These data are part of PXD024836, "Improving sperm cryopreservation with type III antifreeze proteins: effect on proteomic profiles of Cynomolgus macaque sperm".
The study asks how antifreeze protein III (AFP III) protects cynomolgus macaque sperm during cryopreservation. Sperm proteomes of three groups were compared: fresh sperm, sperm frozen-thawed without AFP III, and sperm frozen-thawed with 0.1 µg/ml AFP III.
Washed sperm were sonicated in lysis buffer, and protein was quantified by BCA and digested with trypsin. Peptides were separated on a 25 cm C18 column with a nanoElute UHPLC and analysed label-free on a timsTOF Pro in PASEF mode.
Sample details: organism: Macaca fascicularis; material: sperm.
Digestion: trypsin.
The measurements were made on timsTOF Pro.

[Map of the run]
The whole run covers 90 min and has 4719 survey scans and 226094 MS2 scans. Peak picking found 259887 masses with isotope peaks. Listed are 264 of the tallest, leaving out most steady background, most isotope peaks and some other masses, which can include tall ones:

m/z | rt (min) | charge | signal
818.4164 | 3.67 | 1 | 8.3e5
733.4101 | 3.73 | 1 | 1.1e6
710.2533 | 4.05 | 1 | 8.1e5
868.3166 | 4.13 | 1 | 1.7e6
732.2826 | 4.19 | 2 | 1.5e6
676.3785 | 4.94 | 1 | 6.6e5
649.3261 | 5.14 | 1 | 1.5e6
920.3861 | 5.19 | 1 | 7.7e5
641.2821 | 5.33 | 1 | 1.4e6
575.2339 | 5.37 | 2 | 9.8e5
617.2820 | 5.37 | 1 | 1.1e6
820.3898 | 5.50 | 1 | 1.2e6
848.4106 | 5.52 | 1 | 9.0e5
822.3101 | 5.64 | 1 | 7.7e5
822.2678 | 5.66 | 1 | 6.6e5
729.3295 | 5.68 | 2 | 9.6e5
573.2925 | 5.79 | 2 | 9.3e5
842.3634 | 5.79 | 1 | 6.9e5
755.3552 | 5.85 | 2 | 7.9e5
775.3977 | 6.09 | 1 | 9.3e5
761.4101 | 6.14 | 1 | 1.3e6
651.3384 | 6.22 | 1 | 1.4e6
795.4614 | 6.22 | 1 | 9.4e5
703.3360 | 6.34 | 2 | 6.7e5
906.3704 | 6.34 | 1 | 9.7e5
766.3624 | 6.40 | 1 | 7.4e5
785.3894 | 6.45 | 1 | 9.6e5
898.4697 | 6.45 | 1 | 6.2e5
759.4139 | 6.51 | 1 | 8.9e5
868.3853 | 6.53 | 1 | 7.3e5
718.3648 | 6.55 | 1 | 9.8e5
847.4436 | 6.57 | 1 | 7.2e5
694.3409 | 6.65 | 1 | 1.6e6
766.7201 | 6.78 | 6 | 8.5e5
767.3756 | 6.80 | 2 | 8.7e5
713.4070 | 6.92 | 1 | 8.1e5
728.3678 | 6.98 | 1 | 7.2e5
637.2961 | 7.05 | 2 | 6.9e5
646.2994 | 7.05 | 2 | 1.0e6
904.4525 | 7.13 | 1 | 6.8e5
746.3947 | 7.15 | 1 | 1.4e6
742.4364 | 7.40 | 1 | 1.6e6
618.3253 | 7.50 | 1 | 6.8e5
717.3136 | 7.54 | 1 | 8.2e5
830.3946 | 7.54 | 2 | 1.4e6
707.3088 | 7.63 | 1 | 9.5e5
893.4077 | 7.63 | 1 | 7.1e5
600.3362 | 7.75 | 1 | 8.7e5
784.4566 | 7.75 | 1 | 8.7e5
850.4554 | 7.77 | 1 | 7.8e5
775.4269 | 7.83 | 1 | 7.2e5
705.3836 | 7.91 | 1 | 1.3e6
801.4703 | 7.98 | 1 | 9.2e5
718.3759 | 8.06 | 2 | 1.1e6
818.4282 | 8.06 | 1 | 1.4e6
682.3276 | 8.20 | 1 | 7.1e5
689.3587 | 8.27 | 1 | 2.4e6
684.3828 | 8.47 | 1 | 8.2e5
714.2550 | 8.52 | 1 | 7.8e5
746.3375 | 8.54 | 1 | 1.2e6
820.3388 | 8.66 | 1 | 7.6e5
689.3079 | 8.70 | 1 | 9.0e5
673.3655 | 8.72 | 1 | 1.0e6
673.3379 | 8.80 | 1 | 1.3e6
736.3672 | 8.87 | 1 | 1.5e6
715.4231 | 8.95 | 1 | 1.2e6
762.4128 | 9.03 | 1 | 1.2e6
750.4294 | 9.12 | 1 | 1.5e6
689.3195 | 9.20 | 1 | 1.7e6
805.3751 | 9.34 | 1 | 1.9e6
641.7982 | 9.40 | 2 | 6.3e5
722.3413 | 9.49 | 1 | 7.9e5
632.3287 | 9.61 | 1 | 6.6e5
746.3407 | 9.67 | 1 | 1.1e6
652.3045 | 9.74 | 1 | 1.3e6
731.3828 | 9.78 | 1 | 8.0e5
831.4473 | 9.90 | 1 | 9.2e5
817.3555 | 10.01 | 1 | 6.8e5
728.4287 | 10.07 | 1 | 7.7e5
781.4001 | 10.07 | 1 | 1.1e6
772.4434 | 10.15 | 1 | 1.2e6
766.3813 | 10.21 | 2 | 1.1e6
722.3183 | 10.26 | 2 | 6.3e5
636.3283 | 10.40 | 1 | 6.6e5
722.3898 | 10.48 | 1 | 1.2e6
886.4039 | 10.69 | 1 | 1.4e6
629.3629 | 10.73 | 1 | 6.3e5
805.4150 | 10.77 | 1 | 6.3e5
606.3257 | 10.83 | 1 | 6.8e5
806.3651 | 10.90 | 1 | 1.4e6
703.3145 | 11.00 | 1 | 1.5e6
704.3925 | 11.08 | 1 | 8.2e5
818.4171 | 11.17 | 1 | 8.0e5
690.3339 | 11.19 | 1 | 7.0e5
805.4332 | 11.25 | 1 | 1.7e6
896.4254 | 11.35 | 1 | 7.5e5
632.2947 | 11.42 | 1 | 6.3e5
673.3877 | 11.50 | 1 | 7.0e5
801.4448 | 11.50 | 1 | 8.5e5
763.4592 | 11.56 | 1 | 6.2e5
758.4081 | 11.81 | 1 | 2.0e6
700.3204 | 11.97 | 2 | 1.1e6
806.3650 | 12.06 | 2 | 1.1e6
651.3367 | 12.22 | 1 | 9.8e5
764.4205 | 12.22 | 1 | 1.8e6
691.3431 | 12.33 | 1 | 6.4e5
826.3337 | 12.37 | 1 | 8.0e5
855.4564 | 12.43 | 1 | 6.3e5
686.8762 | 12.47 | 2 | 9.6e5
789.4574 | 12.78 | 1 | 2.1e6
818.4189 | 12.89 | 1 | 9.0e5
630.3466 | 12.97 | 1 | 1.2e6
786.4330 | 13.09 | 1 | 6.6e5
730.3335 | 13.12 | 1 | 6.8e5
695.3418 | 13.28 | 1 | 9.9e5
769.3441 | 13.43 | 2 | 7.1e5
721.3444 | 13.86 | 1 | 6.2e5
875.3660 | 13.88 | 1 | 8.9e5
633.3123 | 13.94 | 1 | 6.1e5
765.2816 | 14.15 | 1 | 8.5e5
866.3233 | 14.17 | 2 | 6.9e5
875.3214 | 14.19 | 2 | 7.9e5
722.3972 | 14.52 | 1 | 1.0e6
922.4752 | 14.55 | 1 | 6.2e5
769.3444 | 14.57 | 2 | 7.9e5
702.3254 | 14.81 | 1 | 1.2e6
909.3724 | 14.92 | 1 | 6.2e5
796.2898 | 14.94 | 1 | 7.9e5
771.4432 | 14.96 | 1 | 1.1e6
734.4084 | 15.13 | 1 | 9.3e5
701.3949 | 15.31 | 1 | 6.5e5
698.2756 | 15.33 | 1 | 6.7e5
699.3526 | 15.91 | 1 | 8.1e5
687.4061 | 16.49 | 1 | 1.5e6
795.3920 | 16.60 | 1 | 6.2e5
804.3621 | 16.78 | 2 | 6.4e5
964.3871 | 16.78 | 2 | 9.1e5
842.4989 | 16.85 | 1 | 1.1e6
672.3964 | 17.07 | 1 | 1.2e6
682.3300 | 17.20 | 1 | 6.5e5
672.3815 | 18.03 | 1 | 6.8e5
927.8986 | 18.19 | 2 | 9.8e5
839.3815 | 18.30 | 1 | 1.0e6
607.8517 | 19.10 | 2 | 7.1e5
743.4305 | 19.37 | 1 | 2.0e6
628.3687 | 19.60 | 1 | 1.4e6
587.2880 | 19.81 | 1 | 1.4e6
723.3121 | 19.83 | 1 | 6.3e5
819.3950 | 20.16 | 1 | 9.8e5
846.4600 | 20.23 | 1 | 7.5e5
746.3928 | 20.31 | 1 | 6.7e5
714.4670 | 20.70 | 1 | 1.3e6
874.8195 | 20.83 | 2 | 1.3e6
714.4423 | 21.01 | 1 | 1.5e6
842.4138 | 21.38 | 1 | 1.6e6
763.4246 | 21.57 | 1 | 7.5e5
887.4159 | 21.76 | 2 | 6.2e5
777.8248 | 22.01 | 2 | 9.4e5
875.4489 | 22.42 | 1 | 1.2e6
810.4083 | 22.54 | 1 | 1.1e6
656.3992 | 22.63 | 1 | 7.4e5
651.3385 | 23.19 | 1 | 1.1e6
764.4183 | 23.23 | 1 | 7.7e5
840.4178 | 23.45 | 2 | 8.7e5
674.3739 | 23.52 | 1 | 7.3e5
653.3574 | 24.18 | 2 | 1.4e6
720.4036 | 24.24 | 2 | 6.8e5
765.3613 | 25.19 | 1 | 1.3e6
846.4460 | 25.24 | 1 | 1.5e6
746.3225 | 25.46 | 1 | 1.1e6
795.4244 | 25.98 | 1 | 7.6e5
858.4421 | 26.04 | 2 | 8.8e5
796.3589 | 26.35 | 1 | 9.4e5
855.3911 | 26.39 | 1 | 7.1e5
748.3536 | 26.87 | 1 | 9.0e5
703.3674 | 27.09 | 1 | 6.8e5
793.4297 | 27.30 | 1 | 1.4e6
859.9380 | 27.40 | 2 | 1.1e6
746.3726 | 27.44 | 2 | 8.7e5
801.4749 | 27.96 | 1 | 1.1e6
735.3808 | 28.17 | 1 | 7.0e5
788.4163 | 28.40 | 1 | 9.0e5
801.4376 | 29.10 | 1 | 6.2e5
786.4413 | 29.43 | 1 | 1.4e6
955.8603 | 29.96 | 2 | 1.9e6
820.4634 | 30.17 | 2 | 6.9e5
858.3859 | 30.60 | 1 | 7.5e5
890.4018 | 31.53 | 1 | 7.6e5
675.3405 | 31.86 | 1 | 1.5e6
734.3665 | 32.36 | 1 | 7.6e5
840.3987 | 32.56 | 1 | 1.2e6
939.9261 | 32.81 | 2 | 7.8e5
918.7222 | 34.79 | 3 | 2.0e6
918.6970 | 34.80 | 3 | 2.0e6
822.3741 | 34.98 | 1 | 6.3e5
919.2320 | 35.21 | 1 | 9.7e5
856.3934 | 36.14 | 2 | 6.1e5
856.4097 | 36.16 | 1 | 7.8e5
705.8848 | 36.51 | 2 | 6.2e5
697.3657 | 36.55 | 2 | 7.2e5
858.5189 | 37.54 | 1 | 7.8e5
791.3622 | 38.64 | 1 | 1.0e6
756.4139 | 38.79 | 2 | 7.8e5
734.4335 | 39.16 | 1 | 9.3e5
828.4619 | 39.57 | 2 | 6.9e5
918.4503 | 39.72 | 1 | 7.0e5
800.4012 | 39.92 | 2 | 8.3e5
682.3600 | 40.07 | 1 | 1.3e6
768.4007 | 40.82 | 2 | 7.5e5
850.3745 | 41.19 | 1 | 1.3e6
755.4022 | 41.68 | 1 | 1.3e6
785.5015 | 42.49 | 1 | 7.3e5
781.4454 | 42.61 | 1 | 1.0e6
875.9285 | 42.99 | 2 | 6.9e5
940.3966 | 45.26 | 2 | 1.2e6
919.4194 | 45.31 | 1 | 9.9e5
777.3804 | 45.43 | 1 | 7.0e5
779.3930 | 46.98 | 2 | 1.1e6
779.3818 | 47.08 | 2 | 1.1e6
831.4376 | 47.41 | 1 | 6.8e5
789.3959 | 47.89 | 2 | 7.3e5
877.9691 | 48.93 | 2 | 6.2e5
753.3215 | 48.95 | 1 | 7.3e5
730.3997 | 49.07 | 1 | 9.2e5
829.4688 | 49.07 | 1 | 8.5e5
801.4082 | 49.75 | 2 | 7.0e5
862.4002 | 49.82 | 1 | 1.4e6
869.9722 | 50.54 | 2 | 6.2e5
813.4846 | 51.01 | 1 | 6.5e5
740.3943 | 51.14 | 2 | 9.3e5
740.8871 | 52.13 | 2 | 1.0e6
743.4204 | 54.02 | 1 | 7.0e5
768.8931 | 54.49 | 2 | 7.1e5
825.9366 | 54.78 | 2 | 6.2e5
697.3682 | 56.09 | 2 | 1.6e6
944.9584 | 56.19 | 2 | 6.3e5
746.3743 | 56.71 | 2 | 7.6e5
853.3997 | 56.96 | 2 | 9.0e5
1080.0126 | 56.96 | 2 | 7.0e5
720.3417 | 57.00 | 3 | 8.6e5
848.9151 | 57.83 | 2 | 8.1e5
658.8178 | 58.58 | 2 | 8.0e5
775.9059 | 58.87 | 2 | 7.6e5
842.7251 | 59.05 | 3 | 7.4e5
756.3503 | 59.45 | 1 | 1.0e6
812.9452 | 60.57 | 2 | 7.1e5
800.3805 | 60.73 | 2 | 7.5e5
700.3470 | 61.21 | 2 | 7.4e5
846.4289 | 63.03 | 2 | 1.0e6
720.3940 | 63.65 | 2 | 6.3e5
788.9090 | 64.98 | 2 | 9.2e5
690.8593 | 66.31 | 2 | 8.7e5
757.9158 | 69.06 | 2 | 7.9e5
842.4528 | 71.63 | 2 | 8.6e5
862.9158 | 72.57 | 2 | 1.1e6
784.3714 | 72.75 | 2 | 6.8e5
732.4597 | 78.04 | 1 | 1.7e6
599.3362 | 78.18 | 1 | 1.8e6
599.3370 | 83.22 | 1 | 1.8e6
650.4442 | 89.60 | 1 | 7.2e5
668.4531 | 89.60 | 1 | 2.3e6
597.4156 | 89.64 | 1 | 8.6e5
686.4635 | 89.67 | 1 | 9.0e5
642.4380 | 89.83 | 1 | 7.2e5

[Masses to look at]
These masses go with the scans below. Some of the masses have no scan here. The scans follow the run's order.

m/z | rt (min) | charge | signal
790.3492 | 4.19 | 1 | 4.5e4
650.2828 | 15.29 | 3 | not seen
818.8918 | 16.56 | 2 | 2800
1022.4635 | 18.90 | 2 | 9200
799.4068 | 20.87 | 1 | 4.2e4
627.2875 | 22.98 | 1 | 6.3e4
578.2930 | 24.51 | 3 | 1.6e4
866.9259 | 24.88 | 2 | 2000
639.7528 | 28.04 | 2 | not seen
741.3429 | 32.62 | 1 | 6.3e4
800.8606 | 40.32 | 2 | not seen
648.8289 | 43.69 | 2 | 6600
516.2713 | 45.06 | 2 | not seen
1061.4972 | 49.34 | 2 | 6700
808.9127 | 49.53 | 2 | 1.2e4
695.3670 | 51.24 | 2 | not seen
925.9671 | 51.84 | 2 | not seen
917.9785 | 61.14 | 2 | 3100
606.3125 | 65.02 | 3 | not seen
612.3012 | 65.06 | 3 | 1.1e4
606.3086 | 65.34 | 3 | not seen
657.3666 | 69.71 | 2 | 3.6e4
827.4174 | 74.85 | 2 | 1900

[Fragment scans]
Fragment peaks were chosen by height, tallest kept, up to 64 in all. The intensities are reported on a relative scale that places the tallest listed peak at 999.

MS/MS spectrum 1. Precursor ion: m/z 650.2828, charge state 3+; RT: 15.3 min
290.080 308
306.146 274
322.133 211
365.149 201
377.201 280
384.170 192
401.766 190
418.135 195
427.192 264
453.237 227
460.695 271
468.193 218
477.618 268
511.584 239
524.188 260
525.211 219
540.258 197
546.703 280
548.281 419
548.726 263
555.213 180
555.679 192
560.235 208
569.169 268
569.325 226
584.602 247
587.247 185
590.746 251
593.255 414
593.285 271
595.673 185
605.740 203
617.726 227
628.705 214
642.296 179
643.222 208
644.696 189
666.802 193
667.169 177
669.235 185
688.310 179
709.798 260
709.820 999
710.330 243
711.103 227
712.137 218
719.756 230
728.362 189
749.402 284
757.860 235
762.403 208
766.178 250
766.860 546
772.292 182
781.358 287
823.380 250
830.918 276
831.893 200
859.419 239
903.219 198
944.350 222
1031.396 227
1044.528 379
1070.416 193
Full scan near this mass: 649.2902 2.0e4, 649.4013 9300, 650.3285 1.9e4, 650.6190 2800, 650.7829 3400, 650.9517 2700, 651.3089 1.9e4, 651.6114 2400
Peak annotations: none
Call: no reliable match

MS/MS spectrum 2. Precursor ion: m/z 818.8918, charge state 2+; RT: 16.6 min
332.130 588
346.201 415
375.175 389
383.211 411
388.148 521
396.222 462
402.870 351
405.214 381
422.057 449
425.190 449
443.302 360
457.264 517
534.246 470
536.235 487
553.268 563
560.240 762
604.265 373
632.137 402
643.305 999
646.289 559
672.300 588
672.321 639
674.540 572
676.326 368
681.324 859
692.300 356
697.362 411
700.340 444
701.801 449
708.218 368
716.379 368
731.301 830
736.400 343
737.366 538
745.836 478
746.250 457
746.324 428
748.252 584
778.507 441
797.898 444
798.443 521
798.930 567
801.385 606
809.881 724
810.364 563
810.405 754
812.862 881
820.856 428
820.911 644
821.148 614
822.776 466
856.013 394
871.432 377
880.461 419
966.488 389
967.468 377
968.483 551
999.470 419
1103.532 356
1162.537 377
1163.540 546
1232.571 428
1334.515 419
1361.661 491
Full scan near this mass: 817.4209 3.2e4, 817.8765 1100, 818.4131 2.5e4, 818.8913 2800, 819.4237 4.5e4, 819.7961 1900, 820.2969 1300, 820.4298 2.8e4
Peak annotations:
m/z 346.20: y3
m/z 375.18: y6-NH3^2+
m/z 405.21: b3
m/z 534.25: b4
m/z 646.29: b10^2+
m/z 672.32: y11-NH3^2+
m/z 701.80: b11-NH3^2+
m/z 737.37: y12^2+
m/z 745.84: b12^2+
m/z 809.88: precursor-H2O^2+
m/z 810.36: precursor-NH3^2+
m/z 871.43: b7
m/z 966.49: y8
m/z 999.47: b8
m/z 1103.53: y9
m/z 1162.54: b9
m/z 1232.57: y10
Call: YLQEHSIQYEQAK
Certainty: 0.99

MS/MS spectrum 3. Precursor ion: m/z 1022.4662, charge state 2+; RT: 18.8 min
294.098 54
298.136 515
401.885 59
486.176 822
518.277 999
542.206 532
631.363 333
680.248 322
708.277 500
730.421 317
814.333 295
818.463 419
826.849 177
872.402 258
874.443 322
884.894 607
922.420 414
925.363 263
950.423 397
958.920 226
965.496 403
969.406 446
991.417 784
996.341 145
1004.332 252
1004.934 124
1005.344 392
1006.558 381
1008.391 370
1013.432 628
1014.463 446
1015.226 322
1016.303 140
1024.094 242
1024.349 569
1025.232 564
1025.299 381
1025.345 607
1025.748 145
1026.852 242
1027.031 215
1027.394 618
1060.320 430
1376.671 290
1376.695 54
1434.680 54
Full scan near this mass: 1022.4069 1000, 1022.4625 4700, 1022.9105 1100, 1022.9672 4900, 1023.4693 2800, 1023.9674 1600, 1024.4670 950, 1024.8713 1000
Peak annotations:
m/z 518.28: y4
m/z 542.21: b11^2+
m/z 631.36: y5
m/z 730.42: y6
m/z 884.89: b18^2+
m/z 922.42: y18^2+
m/z 925.36: b9
m/z 1376.70: y13
Call: AEAGDSHEQASGSSVLELEK
Certainty: 0.85
Not ruled out: anything else 0.15

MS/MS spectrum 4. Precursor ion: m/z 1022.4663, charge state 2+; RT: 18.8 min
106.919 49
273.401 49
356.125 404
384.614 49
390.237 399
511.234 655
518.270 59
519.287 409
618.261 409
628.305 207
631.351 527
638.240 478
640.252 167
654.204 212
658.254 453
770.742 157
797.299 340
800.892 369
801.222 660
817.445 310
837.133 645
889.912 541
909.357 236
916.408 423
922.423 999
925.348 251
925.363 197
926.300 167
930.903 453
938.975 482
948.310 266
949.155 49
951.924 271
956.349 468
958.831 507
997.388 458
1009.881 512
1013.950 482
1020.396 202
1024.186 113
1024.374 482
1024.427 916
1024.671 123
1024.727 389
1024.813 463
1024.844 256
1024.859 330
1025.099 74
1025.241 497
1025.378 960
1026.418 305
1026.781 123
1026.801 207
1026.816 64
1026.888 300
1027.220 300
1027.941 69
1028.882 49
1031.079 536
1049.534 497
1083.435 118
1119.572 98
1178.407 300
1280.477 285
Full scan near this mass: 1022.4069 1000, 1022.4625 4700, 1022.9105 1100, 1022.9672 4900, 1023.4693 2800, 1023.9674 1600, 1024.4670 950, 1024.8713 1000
The same precursor as scan 3 and at about the same time. Recurring here: that scan's b9, y4, y5 and y18^2+.
Peak annotations:
m/z 518.27: y4
m/z 631.35: y5
m/z 797.30: b8
m/z 800.89: y15^2+
m/z 922.42: y18^2+
m/z 925.36: b9
m/z 1013.95: precursor-NH3^2+
m/z 1083.44: b11
m/z 1119.57: y11
Call: AEAGDSHEQASGSSVLELEK
Certainty: 0.55
Not ruled out: anything else 0.45

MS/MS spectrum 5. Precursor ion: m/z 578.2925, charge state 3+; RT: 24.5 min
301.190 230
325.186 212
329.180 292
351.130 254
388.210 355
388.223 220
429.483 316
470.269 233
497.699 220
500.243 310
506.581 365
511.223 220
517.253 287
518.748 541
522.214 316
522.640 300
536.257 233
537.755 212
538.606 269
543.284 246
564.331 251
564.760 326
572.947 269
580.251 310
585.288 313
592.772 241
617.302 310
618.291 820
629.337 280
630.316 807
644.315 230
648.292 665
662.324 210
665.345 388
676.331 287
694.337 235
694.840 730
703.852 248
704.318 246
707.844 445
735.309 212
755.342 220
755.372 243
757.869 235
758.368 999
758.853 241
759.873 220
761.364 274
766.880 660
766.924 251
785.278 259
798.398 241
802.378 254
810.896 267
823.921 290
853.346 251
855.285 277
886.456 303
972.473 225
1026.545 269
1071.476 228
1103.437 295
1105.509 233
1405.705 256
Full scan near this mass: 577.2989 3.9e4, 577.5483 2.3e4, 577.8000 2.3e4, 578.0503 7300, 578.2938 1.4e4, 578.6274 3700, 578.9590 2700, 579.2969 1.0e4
Peak annotations:
m/z 301.19: y3
m/z 329.18: b3
m/z 388.22: y4
m/z 500.24: y5-NH3
m/z 517.25: y5
m/z 543.28: b9^2+
m/z 585.29: b5
m/z 630.32: y11-NH3^2+
m/z 648.29: y6
m/z 694.34: y12-NH3^2+
m/z 707.84: b12-H2O^2+
m/z 757.87: y13-H2O^2+
m/z 758.37: y13-NH3^2+
m/z 766.88: y13^2+
Call: SLQQQIHHIMESPGK
Certainty: 0.99

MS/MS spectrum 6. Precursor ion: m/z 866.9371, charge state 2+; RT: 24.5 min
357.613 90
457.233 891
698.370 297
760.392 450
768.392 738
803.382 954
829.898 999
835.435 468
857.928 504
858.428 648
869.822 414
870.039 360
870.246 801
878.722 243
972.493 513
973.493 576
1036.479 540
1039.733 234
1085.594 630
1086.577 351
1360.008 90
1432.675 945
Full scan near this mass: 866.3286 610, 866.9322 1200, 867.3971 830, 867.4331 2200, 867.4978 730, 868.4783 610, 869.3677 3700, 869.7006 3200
Peak annotations:
m/z 457.23: b4
m/z 698.37: b6
m/z 835.44: b7
m/z 857.93: precursor-H2O^2+
m/z 858.43: precursor-NH3^2+
m/z 972.49: b8
m/z 973.49: b8 13C
m/z 1085.59: b9
m/z 1432.68: b12
Call: SLQQQIHHIMESPGK
Certainty: 0.30
Not ruled out: anything else 0.70

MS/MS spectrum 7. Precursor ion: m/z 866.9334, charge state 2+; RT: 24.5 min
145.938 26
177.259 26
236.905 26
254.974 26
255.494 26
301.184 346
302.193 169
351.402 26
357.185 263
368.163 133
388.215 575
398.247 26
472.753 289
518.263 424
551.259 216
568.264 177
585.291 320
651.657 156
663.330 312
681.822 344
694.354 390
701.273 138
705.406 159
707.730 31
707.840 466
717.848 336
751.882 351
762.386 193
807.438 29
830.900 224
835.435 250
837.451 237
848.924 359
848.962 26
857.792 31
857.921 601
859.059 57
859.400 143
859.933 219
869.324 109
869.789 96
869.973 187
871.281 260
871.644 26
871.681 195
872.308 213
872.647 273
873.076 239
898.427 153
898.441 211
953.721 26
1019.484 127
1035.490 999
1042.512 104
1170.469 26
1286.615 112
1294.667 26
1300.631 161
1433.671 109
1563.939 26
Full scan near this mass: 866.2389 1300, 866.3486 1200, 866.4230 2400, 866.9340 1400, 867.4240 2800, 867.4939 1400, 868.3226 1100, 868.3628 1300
Same neutral mass as scan 5, at another charge and at about the same time. Recurring here: scan 5's b5, y3 and y4.
Peak annotations:
m/z 301.18: y3
m/z 388.22: y4
m/z 518.26: y9^2+
m/z 568.26: b5-NH3
m/z 585.29: b5
m/z 694.35: y12-NH3^2+
m/z 707.84: b12-H2O^2+
m/z 807.44: a7
m/z 835.44: b7
m/z 857.92: precursor-H2O^2+
m/z 898.44: y8
m/z 1035.49: y9
Call: SLQQQIHHIMESPGK
Certainty: 0.85
Not ruled out: anything else 0.15

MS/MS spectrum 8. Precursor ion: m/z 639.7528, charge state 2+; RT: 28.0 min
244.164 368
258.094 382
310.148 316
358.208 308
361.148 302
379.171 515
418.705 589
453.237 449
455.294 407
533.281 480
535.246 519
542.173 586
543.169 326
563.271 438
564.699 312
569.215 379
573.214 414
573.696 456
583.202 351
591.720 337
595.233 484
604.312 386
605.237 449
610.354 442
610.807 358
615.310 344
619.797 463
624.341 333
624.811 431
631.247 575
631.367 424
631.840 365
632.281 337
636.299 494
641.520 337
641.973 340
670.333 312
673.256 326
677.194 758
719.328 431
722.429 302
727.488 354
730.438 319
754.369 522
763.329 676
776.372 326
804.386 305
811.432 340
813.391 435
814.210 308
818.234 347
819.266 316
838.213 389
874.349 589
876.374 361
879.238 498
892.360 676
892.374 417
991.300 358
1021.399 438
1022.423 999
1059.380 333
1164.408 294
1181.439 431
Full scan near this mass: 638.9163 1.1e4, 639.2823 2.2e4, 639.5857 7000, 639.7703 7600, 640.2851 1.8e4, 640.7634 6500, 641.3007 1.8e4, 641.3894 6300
Peak annotations:
m/z 763.33: y6
m/z 892.37: y7
m/z 991.30: b8
m/z 1164.41: y9-NH3
m/z 1181.44: y9
Call: PC(cam)EEC(cam)AEDLR
Certainty: 0.85
Not ruled out: anything else 0.15

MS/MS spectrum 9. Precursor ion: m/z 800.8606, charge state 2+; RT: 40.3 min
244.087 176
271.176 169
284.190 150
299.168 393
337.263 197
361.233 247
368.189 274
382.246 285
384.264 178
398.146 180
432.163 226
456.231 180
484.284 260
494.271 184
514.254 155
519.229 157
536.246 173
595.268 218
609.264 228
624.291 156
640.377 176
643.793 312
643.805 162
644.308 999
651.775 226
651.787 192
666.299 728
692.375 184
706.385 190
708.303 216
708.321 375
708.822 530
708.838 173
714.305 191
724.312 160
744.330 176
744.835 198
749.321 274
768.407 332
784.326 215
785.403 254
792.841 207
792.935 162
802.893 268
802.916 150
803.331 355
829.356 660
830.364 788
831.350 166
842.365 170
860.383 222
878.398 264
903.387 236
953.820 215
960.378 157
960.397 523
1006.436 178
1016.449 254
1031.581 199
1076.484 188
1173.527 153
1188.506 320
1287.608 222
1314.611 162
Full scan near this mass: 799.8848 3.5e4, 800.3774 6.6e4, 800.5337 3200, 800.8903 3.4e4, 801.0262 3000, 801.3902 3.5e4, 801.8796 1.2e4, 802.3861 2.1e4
Peak annotations:
m/z 271.18: a3
m/z 299.17: b3
m/z 432.16: MYH internal
m/z 494.27: b5-H2O
m/z 624.29: b6-NH3
m/z 651.79: y10^2+
m/z 666.30: y5
m/z 708.32: y11^2+
m/z 708.82: y11^2+ 13C
m/z 829.36: y6
m/z 960.40: y7
m/z 1188.51: y9
m/z 1314.61: b11
Call: NALNVEMYHEIMH
Certainty: 0.99

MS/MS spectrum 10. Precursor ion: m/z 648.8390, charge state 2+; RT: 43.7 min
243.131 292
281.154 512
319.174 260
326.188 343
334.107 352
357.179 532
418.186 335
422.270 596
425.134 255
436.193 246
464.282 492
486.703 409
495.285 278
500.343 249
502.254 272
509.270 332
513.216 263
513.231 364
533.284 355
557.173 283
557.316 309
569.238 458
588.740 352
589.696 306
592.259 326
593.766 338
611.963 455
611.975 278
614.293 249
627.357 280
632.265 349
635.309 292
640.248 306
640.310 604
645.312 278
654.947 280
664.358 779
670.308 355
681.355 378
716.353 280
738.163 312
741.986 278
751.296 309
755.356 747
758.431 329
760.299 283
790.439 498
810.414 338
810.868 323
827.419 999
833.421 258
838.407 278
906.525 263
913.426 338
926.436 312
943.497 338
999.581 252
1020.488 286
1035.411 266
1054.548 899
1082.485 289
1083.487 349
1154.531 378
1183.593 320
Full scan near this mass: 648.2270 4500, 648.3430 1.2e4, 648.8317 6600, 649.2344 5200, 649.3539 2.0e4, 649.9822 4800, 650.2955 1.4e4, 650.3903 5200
Peak annotations:
m/z 243.13: b2
m/z 357.18: b3
m/z 464.28: y4
m/z 664.36: y6
m/z 827.42: y7
m/z 1054.55: y9
m/z 1183.59: y10
Call: IENIYAEGFIK
Certainty: 0.99

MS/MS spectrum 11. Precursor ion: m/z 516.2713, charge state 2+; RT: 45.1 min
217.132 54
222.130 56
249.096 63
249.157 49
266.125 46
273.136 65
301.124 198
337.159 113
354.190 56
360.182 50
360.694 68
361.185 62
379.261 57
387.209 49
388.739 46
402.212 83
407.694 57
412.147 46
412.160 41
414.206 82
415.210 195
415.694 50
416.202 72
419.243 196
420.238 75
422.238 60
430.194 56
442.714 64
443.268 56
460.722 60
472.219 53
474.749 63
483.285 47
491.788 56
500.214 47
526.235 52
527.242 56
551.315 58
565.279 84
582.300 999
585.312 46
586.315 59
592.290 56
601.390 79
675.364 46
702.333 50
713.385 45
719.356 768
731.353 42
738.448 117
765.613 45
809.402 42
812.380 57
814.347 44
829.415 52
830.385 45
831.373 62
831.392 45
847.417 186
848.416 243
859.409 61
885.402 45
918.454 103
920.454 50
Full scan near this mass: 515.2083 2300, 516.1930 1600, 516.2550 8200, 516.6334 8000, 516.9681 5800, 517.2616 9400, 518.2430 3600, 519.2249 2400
Peak annotations:
m/z 301.12: HY internal
m/z 337.16: AQH internal
m/z 360.18: y5^2+
m/z 402.21: y3-NH3
m/z 414.21: HYL internal
m/z 415.69: y6-NH3^2+
m/z 419.24: y3
m/z 565.28: y4-NH3
m/z 582.30: y4
m/z 702.33: y5-NH3
m/z 719.36: y5
m/z 830.39: y6-NH3
m/z 831.39: y6-NH3 13C
m/z 847.42: y6
m/z 918.45: y7
Call: LAQHYLMR
Certainty: 0.99

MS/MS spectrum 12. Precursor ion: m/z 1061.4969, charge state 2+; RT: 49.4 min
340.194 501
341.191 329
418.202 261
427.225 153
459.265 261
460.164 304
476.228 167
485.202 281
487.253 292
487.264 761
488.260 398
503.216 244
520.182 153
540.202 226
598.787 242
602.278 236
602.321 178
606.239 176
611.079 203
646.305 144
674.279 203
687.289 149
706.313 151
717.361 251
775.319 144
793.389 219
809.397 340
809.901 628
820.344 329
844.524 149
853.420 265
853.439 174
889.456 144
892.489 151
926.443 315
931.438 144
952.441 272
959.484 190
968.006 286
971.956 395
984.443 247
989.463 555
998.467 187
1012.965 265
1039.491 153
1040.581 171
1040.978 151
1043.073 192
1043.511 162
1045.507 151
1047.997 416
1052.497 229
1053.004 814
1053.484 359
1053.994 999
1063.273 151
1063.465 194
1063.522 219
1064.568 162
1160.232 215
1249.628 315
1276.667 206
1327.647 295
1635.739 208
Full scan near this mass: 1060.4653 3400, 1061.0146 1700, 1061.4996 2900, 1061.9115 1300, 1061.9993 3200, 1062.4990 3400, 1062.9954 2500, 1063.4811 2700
Peak annotations: none
Call: unidentified

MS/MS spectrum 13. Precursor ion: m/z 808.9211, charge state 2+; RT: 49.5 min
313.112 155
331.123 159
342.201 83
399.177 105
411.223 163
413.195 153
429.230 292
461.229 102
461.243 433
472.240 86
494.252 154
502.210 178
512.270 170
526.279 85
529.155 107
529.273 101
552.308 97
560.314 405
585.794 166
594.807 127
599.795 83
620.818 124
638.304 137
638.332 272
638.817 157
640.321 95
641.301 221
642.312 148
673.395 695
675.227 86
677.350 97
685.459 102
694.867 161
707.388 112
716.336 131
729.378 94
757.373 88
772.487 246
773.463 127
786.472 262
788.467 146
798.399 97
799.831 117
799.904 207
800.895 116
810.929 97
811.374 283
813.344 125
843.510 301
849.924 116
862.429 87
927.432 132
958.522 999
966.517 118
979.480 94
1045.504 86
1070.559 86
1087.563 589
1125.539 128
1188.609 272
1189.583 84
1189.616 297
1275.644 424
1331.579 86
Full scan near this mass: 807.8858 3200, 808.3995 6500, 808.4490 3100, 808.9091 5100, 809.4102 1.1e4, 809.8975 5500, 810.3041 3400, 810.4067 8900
Peak annotations:
m/z 342.20: b3
m/z 411.22: b4-H2O
m/z 429.23: b4
m/z 461.24: y4
m/z 512.27: b5-H2O
m/z 560.31: y5
m/z 585.79: y11-H2O^2+
m/z 594.81: y11^2+
m/z 638.33: y12^2+
m/z 641.30: b6-H2O
m/z 673.40: y6
m/z 694.87: y13^2+
m/z 786.47: y7
m/z 799.90: precursor-H2O^2+
m/z 813.34: b8-H2O
m/z 843.51: y8
m/z 927.43: b9-NH3
m/z 958.52: y9
m/z 1087.56: y10
m/z 1188.61: y11
m/z 1189.62: y11 13C
m/z 1275.64: y12
Call: DLISTEN(deam)GILVTQGR
Certainty: 0.99

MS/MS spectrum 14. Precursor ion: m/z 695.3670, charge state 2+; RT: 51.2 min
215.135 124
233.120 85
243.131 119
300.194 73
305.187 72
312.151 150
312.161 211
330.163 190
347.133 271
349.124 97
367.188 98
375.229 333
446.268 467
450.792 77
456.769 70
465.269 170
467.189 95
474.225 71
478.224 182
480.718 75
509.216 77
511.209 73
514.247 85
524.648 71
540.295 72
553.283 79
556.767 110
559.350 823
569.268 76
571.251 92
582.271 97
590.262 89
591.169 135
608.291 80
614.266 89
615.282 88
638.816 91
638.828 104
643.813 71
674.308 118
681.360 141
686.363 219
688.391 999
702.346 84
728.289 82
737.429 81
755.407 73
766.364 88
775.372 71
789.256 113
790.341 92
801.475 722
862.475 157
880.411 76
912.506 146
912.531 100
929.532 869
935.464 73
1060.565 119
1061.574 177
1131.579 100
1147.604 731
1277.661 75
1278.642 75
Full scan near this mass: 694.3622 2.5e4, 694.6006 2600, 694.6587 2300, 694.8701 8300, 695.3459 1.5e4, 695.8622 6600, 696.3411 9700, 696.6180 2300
Peak annotations:
m/z 215.14: a2
m/z 243.13: b2
m/z 312.15: b3-H2O
m/z 330.16: b3
m/z 347.13: SMQ internal
m/z 375.23: y3
m/z 446.27: y4
m/z 465.27: y8^2+
m/z 559.35: y5
m/z 571.25: b5-H2O
m/z 638.83: y11^2+
m/z 686.36: precursor-H2O^2+
m/z 688.39: y6
m/z 702.35: b6
m/z 801.48: y7
m/z 912.51: y8-NH3
m/z 929.53: y8
m/z 1060.57: y9
m/z 1147.60: y10
Call: LESMQLELASLR
Certainty: 0.99

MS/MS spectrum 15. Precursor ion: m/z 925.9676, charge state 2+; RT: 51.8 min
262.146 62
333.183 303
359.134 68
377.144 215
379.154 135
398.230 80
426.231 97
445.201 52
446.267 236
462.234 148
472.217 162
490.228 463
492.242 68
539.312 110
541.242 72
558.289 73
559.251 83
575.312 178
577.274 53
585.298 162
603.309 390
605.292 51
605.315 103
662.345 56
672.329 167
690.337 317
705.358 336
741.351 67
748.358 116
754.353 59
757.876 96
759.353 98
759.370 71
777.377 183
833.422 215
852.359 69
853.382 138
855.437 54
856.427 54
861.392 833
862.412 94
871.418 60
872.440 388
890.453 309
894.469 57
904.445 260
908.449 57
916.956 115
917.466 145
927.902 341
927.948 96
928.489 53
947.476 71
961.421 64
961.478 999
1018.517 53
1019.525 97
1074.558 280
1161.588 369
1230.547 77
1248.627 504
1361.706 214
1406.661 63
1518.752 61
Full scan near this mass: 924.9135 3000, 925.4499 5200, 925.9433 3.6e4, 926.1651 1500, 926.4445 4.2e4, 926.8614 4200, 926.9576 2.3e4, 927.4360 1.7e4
Peak annotations:
m/z 262.15: y2
m/z 333.18: y3
m/z 359.13: b4-H2O
m/z 377.14: b4
m/z 426.23: b5-CH4SO
m/z 446.27: y4
m/z 462.23: a5
m/z 472.22: b5-H2O
m/z 490.23: b5
m/z 539.31: b6-CH4SO
m/z 575.31: a6
m/z 585.30: b6-H2O
m/z 603.31: b6
m/z 662.35: a7
m/z 672.33: b7-H2O
m/z 690.34: b7
m/z 705.36: y6
m/z 759.37: b8-H2O
m/z 777.38: b8
m/z 833.42: y7
m/z 872.44: b9-H2O
m/z 890.45: b9
m/z 904.45: y8
m/z 916.96: precursor-H2O^2+
m/z 917.47: precursor-NH3^2+
m/z 947.48: b10
m/z 961.48: y9
m/z 1018.52: b11
m/z 1074.56: y10
m/z 1161.59: y11
m/z 1248.63: y12
m/z 1361.71: y13
m/z 1518.75: b15
Call: GM(ox)TALLSSLGAQC(cam)VIASR
Certainty: 0.99

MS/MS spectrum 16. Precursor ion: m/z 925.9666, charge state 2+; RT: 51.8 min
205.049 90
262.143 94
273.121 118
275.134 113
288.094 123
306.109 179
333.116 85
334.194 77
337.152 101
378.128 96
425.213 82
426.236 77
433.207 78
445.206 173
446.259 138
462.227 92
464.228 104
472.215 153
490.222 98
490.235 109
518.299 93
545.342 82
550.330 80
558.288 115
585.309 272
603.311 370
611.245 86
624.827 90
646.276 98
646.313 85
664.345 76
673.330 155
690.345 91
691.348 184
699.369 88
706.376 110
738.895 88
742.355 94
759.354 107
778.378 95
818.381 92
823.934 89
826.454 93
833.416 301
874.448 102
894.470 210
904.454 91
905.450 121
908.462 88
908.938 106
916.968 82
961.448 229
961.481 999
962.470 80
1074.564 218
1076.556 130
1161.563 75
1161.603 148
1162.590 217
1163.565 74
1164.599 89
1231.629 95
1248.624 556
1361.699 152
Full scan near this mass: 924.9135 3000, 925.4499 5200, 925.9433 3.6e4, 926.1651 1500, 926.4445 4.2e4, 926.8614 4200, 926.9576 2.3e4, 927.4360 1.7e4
Same precursor as scan 15 and at about the same time. The peaks in common include scan 15's b7, y7, y8, y9, y10, y11, y12 and y13.
Peak annotations:
m/z 288.09: b3-H2O
m/z 306.11: b3
m/z 433.21: M(ox)TAL internal
m/z 472.22: b5-H2O
m/z 490.24: b5
m/z 545.34: y5
m/z 585.31: b6-H2O
m/z 603.31: b6
m/z 624.83: y12^2+
m/z 690.35: b7
m/z 759.35: b8-H2O
m/z 823.93: y16^2+
m/z 833.42: y7
m/z 904.45: y8
m/z 916.97: precursor-H2O^2+
m/z 961.48: y9
m/z 1074.56: y10
m/z 1161.60: y11
m/z 1231.63: y12-NH3
m/z 1248.62: y12
m/z 1361.70: y13
Call: GM(ox)TALLSSLGAQC(cam)VIASR
Certainty: 0.99

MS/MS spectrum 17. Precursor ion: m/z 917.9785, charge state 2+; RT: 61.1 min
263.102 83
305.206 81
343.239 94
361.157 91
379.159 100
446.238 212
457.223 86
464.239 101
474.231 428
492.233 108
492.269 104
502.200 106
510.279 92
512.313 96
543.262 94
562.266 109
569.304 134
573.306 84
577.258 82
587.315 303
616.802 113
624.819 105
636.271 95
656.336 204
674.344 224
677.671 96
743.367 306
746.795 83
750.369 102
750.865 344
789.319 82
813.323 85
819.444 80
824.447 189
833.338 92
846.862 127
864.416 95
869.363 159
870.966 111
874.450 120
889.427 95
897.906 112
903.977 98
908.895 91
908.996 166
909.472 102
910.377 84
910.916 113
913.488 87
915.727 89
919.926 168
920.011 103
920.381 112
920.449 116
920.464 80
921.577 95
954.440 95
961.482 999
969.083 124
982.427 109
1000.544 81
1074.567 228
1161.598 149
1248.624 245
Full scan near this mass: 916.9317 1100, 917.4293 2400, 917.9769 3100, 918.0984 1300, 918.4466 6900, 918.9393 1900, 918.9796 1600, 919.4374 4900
Compared with scan 16, the neutral mass is about 15.98 Da lighter. Shared peaks include scan 16's y9, y10, y11, y12 and y12^2+.
Peak annotations:
m/z 361.16: b4
m/z 446.24: a5
m/z 474.23: b5
m/z 569.30: b6-H2O
m/z 587.32: b6
m/z 624.82: y12^2+
m/z 656.34: b7-H2O
m/z 674.34: b7
m/z 743.37: b8-H2O
m/z 874.45: b9
m/z 909.47: precursor-NH3^2+
m/z 913.49: b10-H2O
m/z 961.48: y9
m/z 1074.57: y10
m/z 1161.60: y11
m/z 1248.62: y12
Call: GMTALLSSLGAQC(cam)VIASR
Certainty: 0.90

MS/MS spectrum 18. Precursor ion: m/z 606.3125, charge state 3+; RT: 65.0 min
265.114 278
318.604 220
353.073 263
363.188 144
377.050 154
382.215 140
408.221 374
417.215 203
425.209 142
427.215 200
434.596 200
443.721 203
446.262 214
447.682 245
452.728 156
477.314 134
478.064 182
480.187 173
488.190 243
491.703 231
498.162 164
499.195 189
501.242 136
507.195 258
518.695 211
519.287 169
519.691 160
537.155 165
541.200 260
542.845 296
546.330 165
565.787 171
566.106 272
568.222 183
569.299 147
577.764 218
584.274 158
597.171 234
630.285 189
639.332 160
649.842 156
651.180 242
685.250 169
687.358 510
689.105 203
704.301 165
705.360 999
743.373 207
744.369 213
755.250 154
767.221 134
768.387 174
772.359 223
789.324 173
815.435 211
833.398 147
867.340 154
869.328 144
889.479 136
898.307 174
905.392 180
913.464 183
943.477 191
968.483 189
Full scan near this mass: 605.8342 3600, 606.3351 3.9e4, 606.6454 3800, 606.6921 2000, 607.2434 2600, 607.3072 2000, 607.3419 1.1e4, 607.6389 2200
Peak annotations:
m/z 417.22: y7^2+
m/z 443.72: y8-H2O^2+
m/z 446.26: y4
m/z 452.73: y8^2+
m/z 501.24: QC(cam)VI internal
m/z 569.30: b6
m/z 687.36: y6-H2O
m/z 705.36: y6
m/z 743.37: b8
m/z 913.46: b10
m/z 943.48: y9-H2O
Call: GMT(-h2o)ALLSSLGAQC(cam)VIASR
Certainty: 0.15
Not ruled out: GMTALLS(-h2o)SLGAQC(cam)VIASR 0.05; GMTALLSS(-h2o)LGAQC(cam)VIASR 0.05; anything else 0.75

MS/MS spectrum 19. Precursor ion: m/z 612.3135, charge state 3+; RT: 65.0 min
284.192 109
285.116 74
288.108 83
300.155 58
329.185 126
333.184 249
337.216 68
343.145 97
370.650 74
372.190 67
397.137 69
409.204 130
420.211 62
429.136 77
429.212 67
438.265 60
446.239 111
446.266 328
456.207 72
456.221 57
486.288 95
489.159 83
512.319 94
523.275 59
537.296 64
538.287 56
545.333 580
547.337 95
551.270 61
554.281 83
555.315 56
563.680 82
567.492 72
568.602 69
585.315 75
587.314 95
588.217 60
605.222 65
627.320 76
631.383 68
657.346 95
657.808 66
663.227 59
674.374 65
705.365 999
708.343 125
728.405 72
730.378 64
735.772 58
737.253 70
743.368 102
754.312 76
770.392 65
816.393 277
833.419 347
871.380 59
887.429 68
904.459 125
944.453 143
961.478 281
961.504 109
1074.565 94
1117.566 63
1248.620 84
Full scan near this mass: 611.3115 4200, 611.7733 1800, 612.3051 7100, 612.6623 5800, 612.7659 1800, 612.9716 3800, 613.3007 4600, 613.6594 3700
The same neutral mass as scan 17, at another charge, but 4 min later. The peaks in common include that scan's b6, y9, y10 and y12.
Peak annotations:
m/z 284.19: VIA internal
m/z 333.18: y3
m/z 446.27: y4
m/z 456.22: b5-H2O
m/z 545.33: y5
m/z 587.31: b6
m/z 705.37: y6
m/z 743.37: b8-H2O
m/z 816.39: y7-NH3
m/z 833.42: y7
m/z 887.43: y8-NH3
m/z 904.46: y8
m/z 944.45: y9-NH3
m/z 961.48: y9
m/z 1074.57: y10
m/z 1248.62: y12
Call: GMTALLSSLGAQC(cam)VIASR
Certainty: 0.99

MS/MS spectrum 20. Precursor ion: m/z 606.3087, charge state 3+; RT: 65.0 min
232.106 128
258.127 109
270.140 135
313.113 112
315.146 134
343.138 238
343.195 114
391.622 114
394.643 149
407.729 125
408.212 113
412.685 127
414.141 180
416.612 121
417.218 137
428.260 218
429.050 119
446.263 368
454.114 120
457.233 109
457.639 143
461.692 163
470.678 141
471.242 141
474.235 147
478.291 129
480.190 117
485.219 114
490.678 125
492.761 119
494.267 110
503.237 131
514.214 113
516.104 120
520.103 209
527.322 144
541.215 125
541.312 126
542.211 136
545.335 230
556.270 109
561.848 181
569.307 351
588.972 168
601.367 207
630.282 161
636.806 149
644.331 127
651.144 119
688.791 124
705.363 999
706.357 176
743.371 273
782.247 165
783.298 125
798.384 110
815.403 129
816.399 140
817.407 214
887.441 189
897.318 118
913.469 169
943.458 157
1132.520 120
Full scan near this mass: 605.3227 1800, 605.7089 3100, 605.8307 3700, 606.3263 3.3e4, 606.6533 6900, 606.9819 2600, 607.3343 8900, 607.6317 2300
Peak annotations: none
Call: none found

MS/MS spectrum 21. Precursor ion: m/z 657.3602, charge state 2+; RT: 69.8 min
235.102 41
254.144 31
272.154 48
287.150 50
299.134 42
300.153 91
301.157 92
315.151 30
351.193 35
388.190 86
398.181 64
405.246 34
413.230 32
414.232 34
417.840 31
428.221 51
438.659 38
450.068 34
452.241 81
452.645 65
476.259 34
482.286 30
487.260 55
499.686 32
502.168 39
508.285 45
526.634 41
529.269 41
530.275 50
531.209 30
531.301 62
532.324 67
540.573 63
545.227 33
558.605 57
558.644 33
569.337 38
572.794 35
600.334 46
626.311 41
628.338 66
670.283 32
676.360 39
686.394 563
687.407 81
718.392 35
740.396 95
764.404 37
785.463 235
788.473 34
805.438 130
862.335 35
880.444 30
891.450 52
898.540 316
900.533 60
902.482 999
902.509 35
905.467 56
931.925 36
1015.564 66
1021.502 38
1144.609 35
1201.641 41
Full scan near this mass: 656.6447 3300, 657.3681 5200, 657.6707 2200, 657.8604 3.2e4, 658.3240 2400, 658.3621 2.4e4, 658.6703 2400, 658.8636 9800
Peak annotations:
m/z 398.18: b4-H2O
m/z 428.22: AGWI internal
m/z 476.26: y4
m/z 529.27: b5
m/z 628.34: b6
m/z 686.39: y6
m/z 785.46: y7
m/z 898.54: y8
Call: TAGWIVPIGMLR
Certainty: 0.60
Not ruled out: anything else 0.40

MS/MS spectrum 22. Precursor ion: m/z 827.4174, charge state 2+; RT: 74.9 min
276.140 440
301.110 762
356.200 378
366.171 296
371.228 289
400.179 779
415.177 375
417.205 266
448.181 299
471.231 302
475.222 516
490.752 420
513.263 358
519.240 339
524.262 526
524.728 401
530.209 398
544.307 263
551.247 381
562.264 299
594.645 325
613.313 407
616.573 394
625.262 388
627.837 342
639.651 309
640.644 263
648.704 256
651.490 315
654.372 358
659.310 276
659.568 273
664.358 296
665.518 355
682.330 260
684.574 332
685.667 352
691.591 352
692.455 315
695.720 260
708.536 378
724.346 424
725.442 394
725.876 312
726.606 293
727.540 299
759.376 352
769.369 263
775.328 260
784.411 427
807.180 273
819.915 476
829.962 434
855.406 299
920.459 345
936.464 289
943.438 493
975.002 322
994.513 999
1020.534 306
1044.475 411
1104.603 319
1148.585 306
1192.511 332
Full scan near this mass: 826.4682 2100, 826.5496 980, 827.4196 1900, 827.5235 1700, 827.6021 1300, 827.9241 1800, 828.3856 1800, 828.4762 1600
Peak annotations: none
Call: no peptide assigned

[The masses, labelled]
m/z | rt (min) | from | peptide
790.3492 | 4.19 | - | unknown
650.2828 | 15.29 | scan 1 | unknown
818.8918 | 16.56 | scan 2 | YLQEHSIQYEQAK
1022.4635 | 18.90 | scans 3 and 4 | AEAGDSHEQASGSSVLELEK
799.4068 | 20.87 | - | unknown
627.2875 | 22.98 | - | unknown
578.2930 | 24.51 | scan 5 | SLQQQIHHIMESPGK
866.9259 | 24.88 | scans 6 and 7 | SLQQQIHHIMESPGK
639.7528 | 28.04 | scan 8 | PC(cam)EEC(cam)AEDLR
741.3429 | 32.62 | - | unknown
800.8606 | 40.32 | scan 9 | NALNVEMYHEIMH
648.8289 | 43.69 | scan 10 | IENIYAEGFIK
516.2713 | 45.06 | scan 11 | LAQHYLMR
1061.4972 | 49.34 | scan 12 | unknown
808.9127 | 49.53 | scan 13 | DLISTEN(deam)GILVTQGR
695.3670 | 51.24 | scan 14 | LESMQLELASLR
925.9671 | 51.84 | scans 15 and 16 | GM(ox)TALLSSLGAQC(cam)VIASR
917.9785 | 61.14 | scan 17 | GMTALLSSLGAQC(cam)VIASR
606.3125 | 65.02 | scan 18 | GMT(-h2o)ALLSSLGAQC(cam)VIASR (only a guess)
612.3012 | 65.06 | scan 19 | GMTALLSSLGAQC(cam)VIASR
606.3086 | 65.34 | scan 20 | unknown
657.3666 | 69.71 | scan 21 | TAGWIVPIGMLR (uncertain)
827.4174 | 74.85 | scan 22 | unknown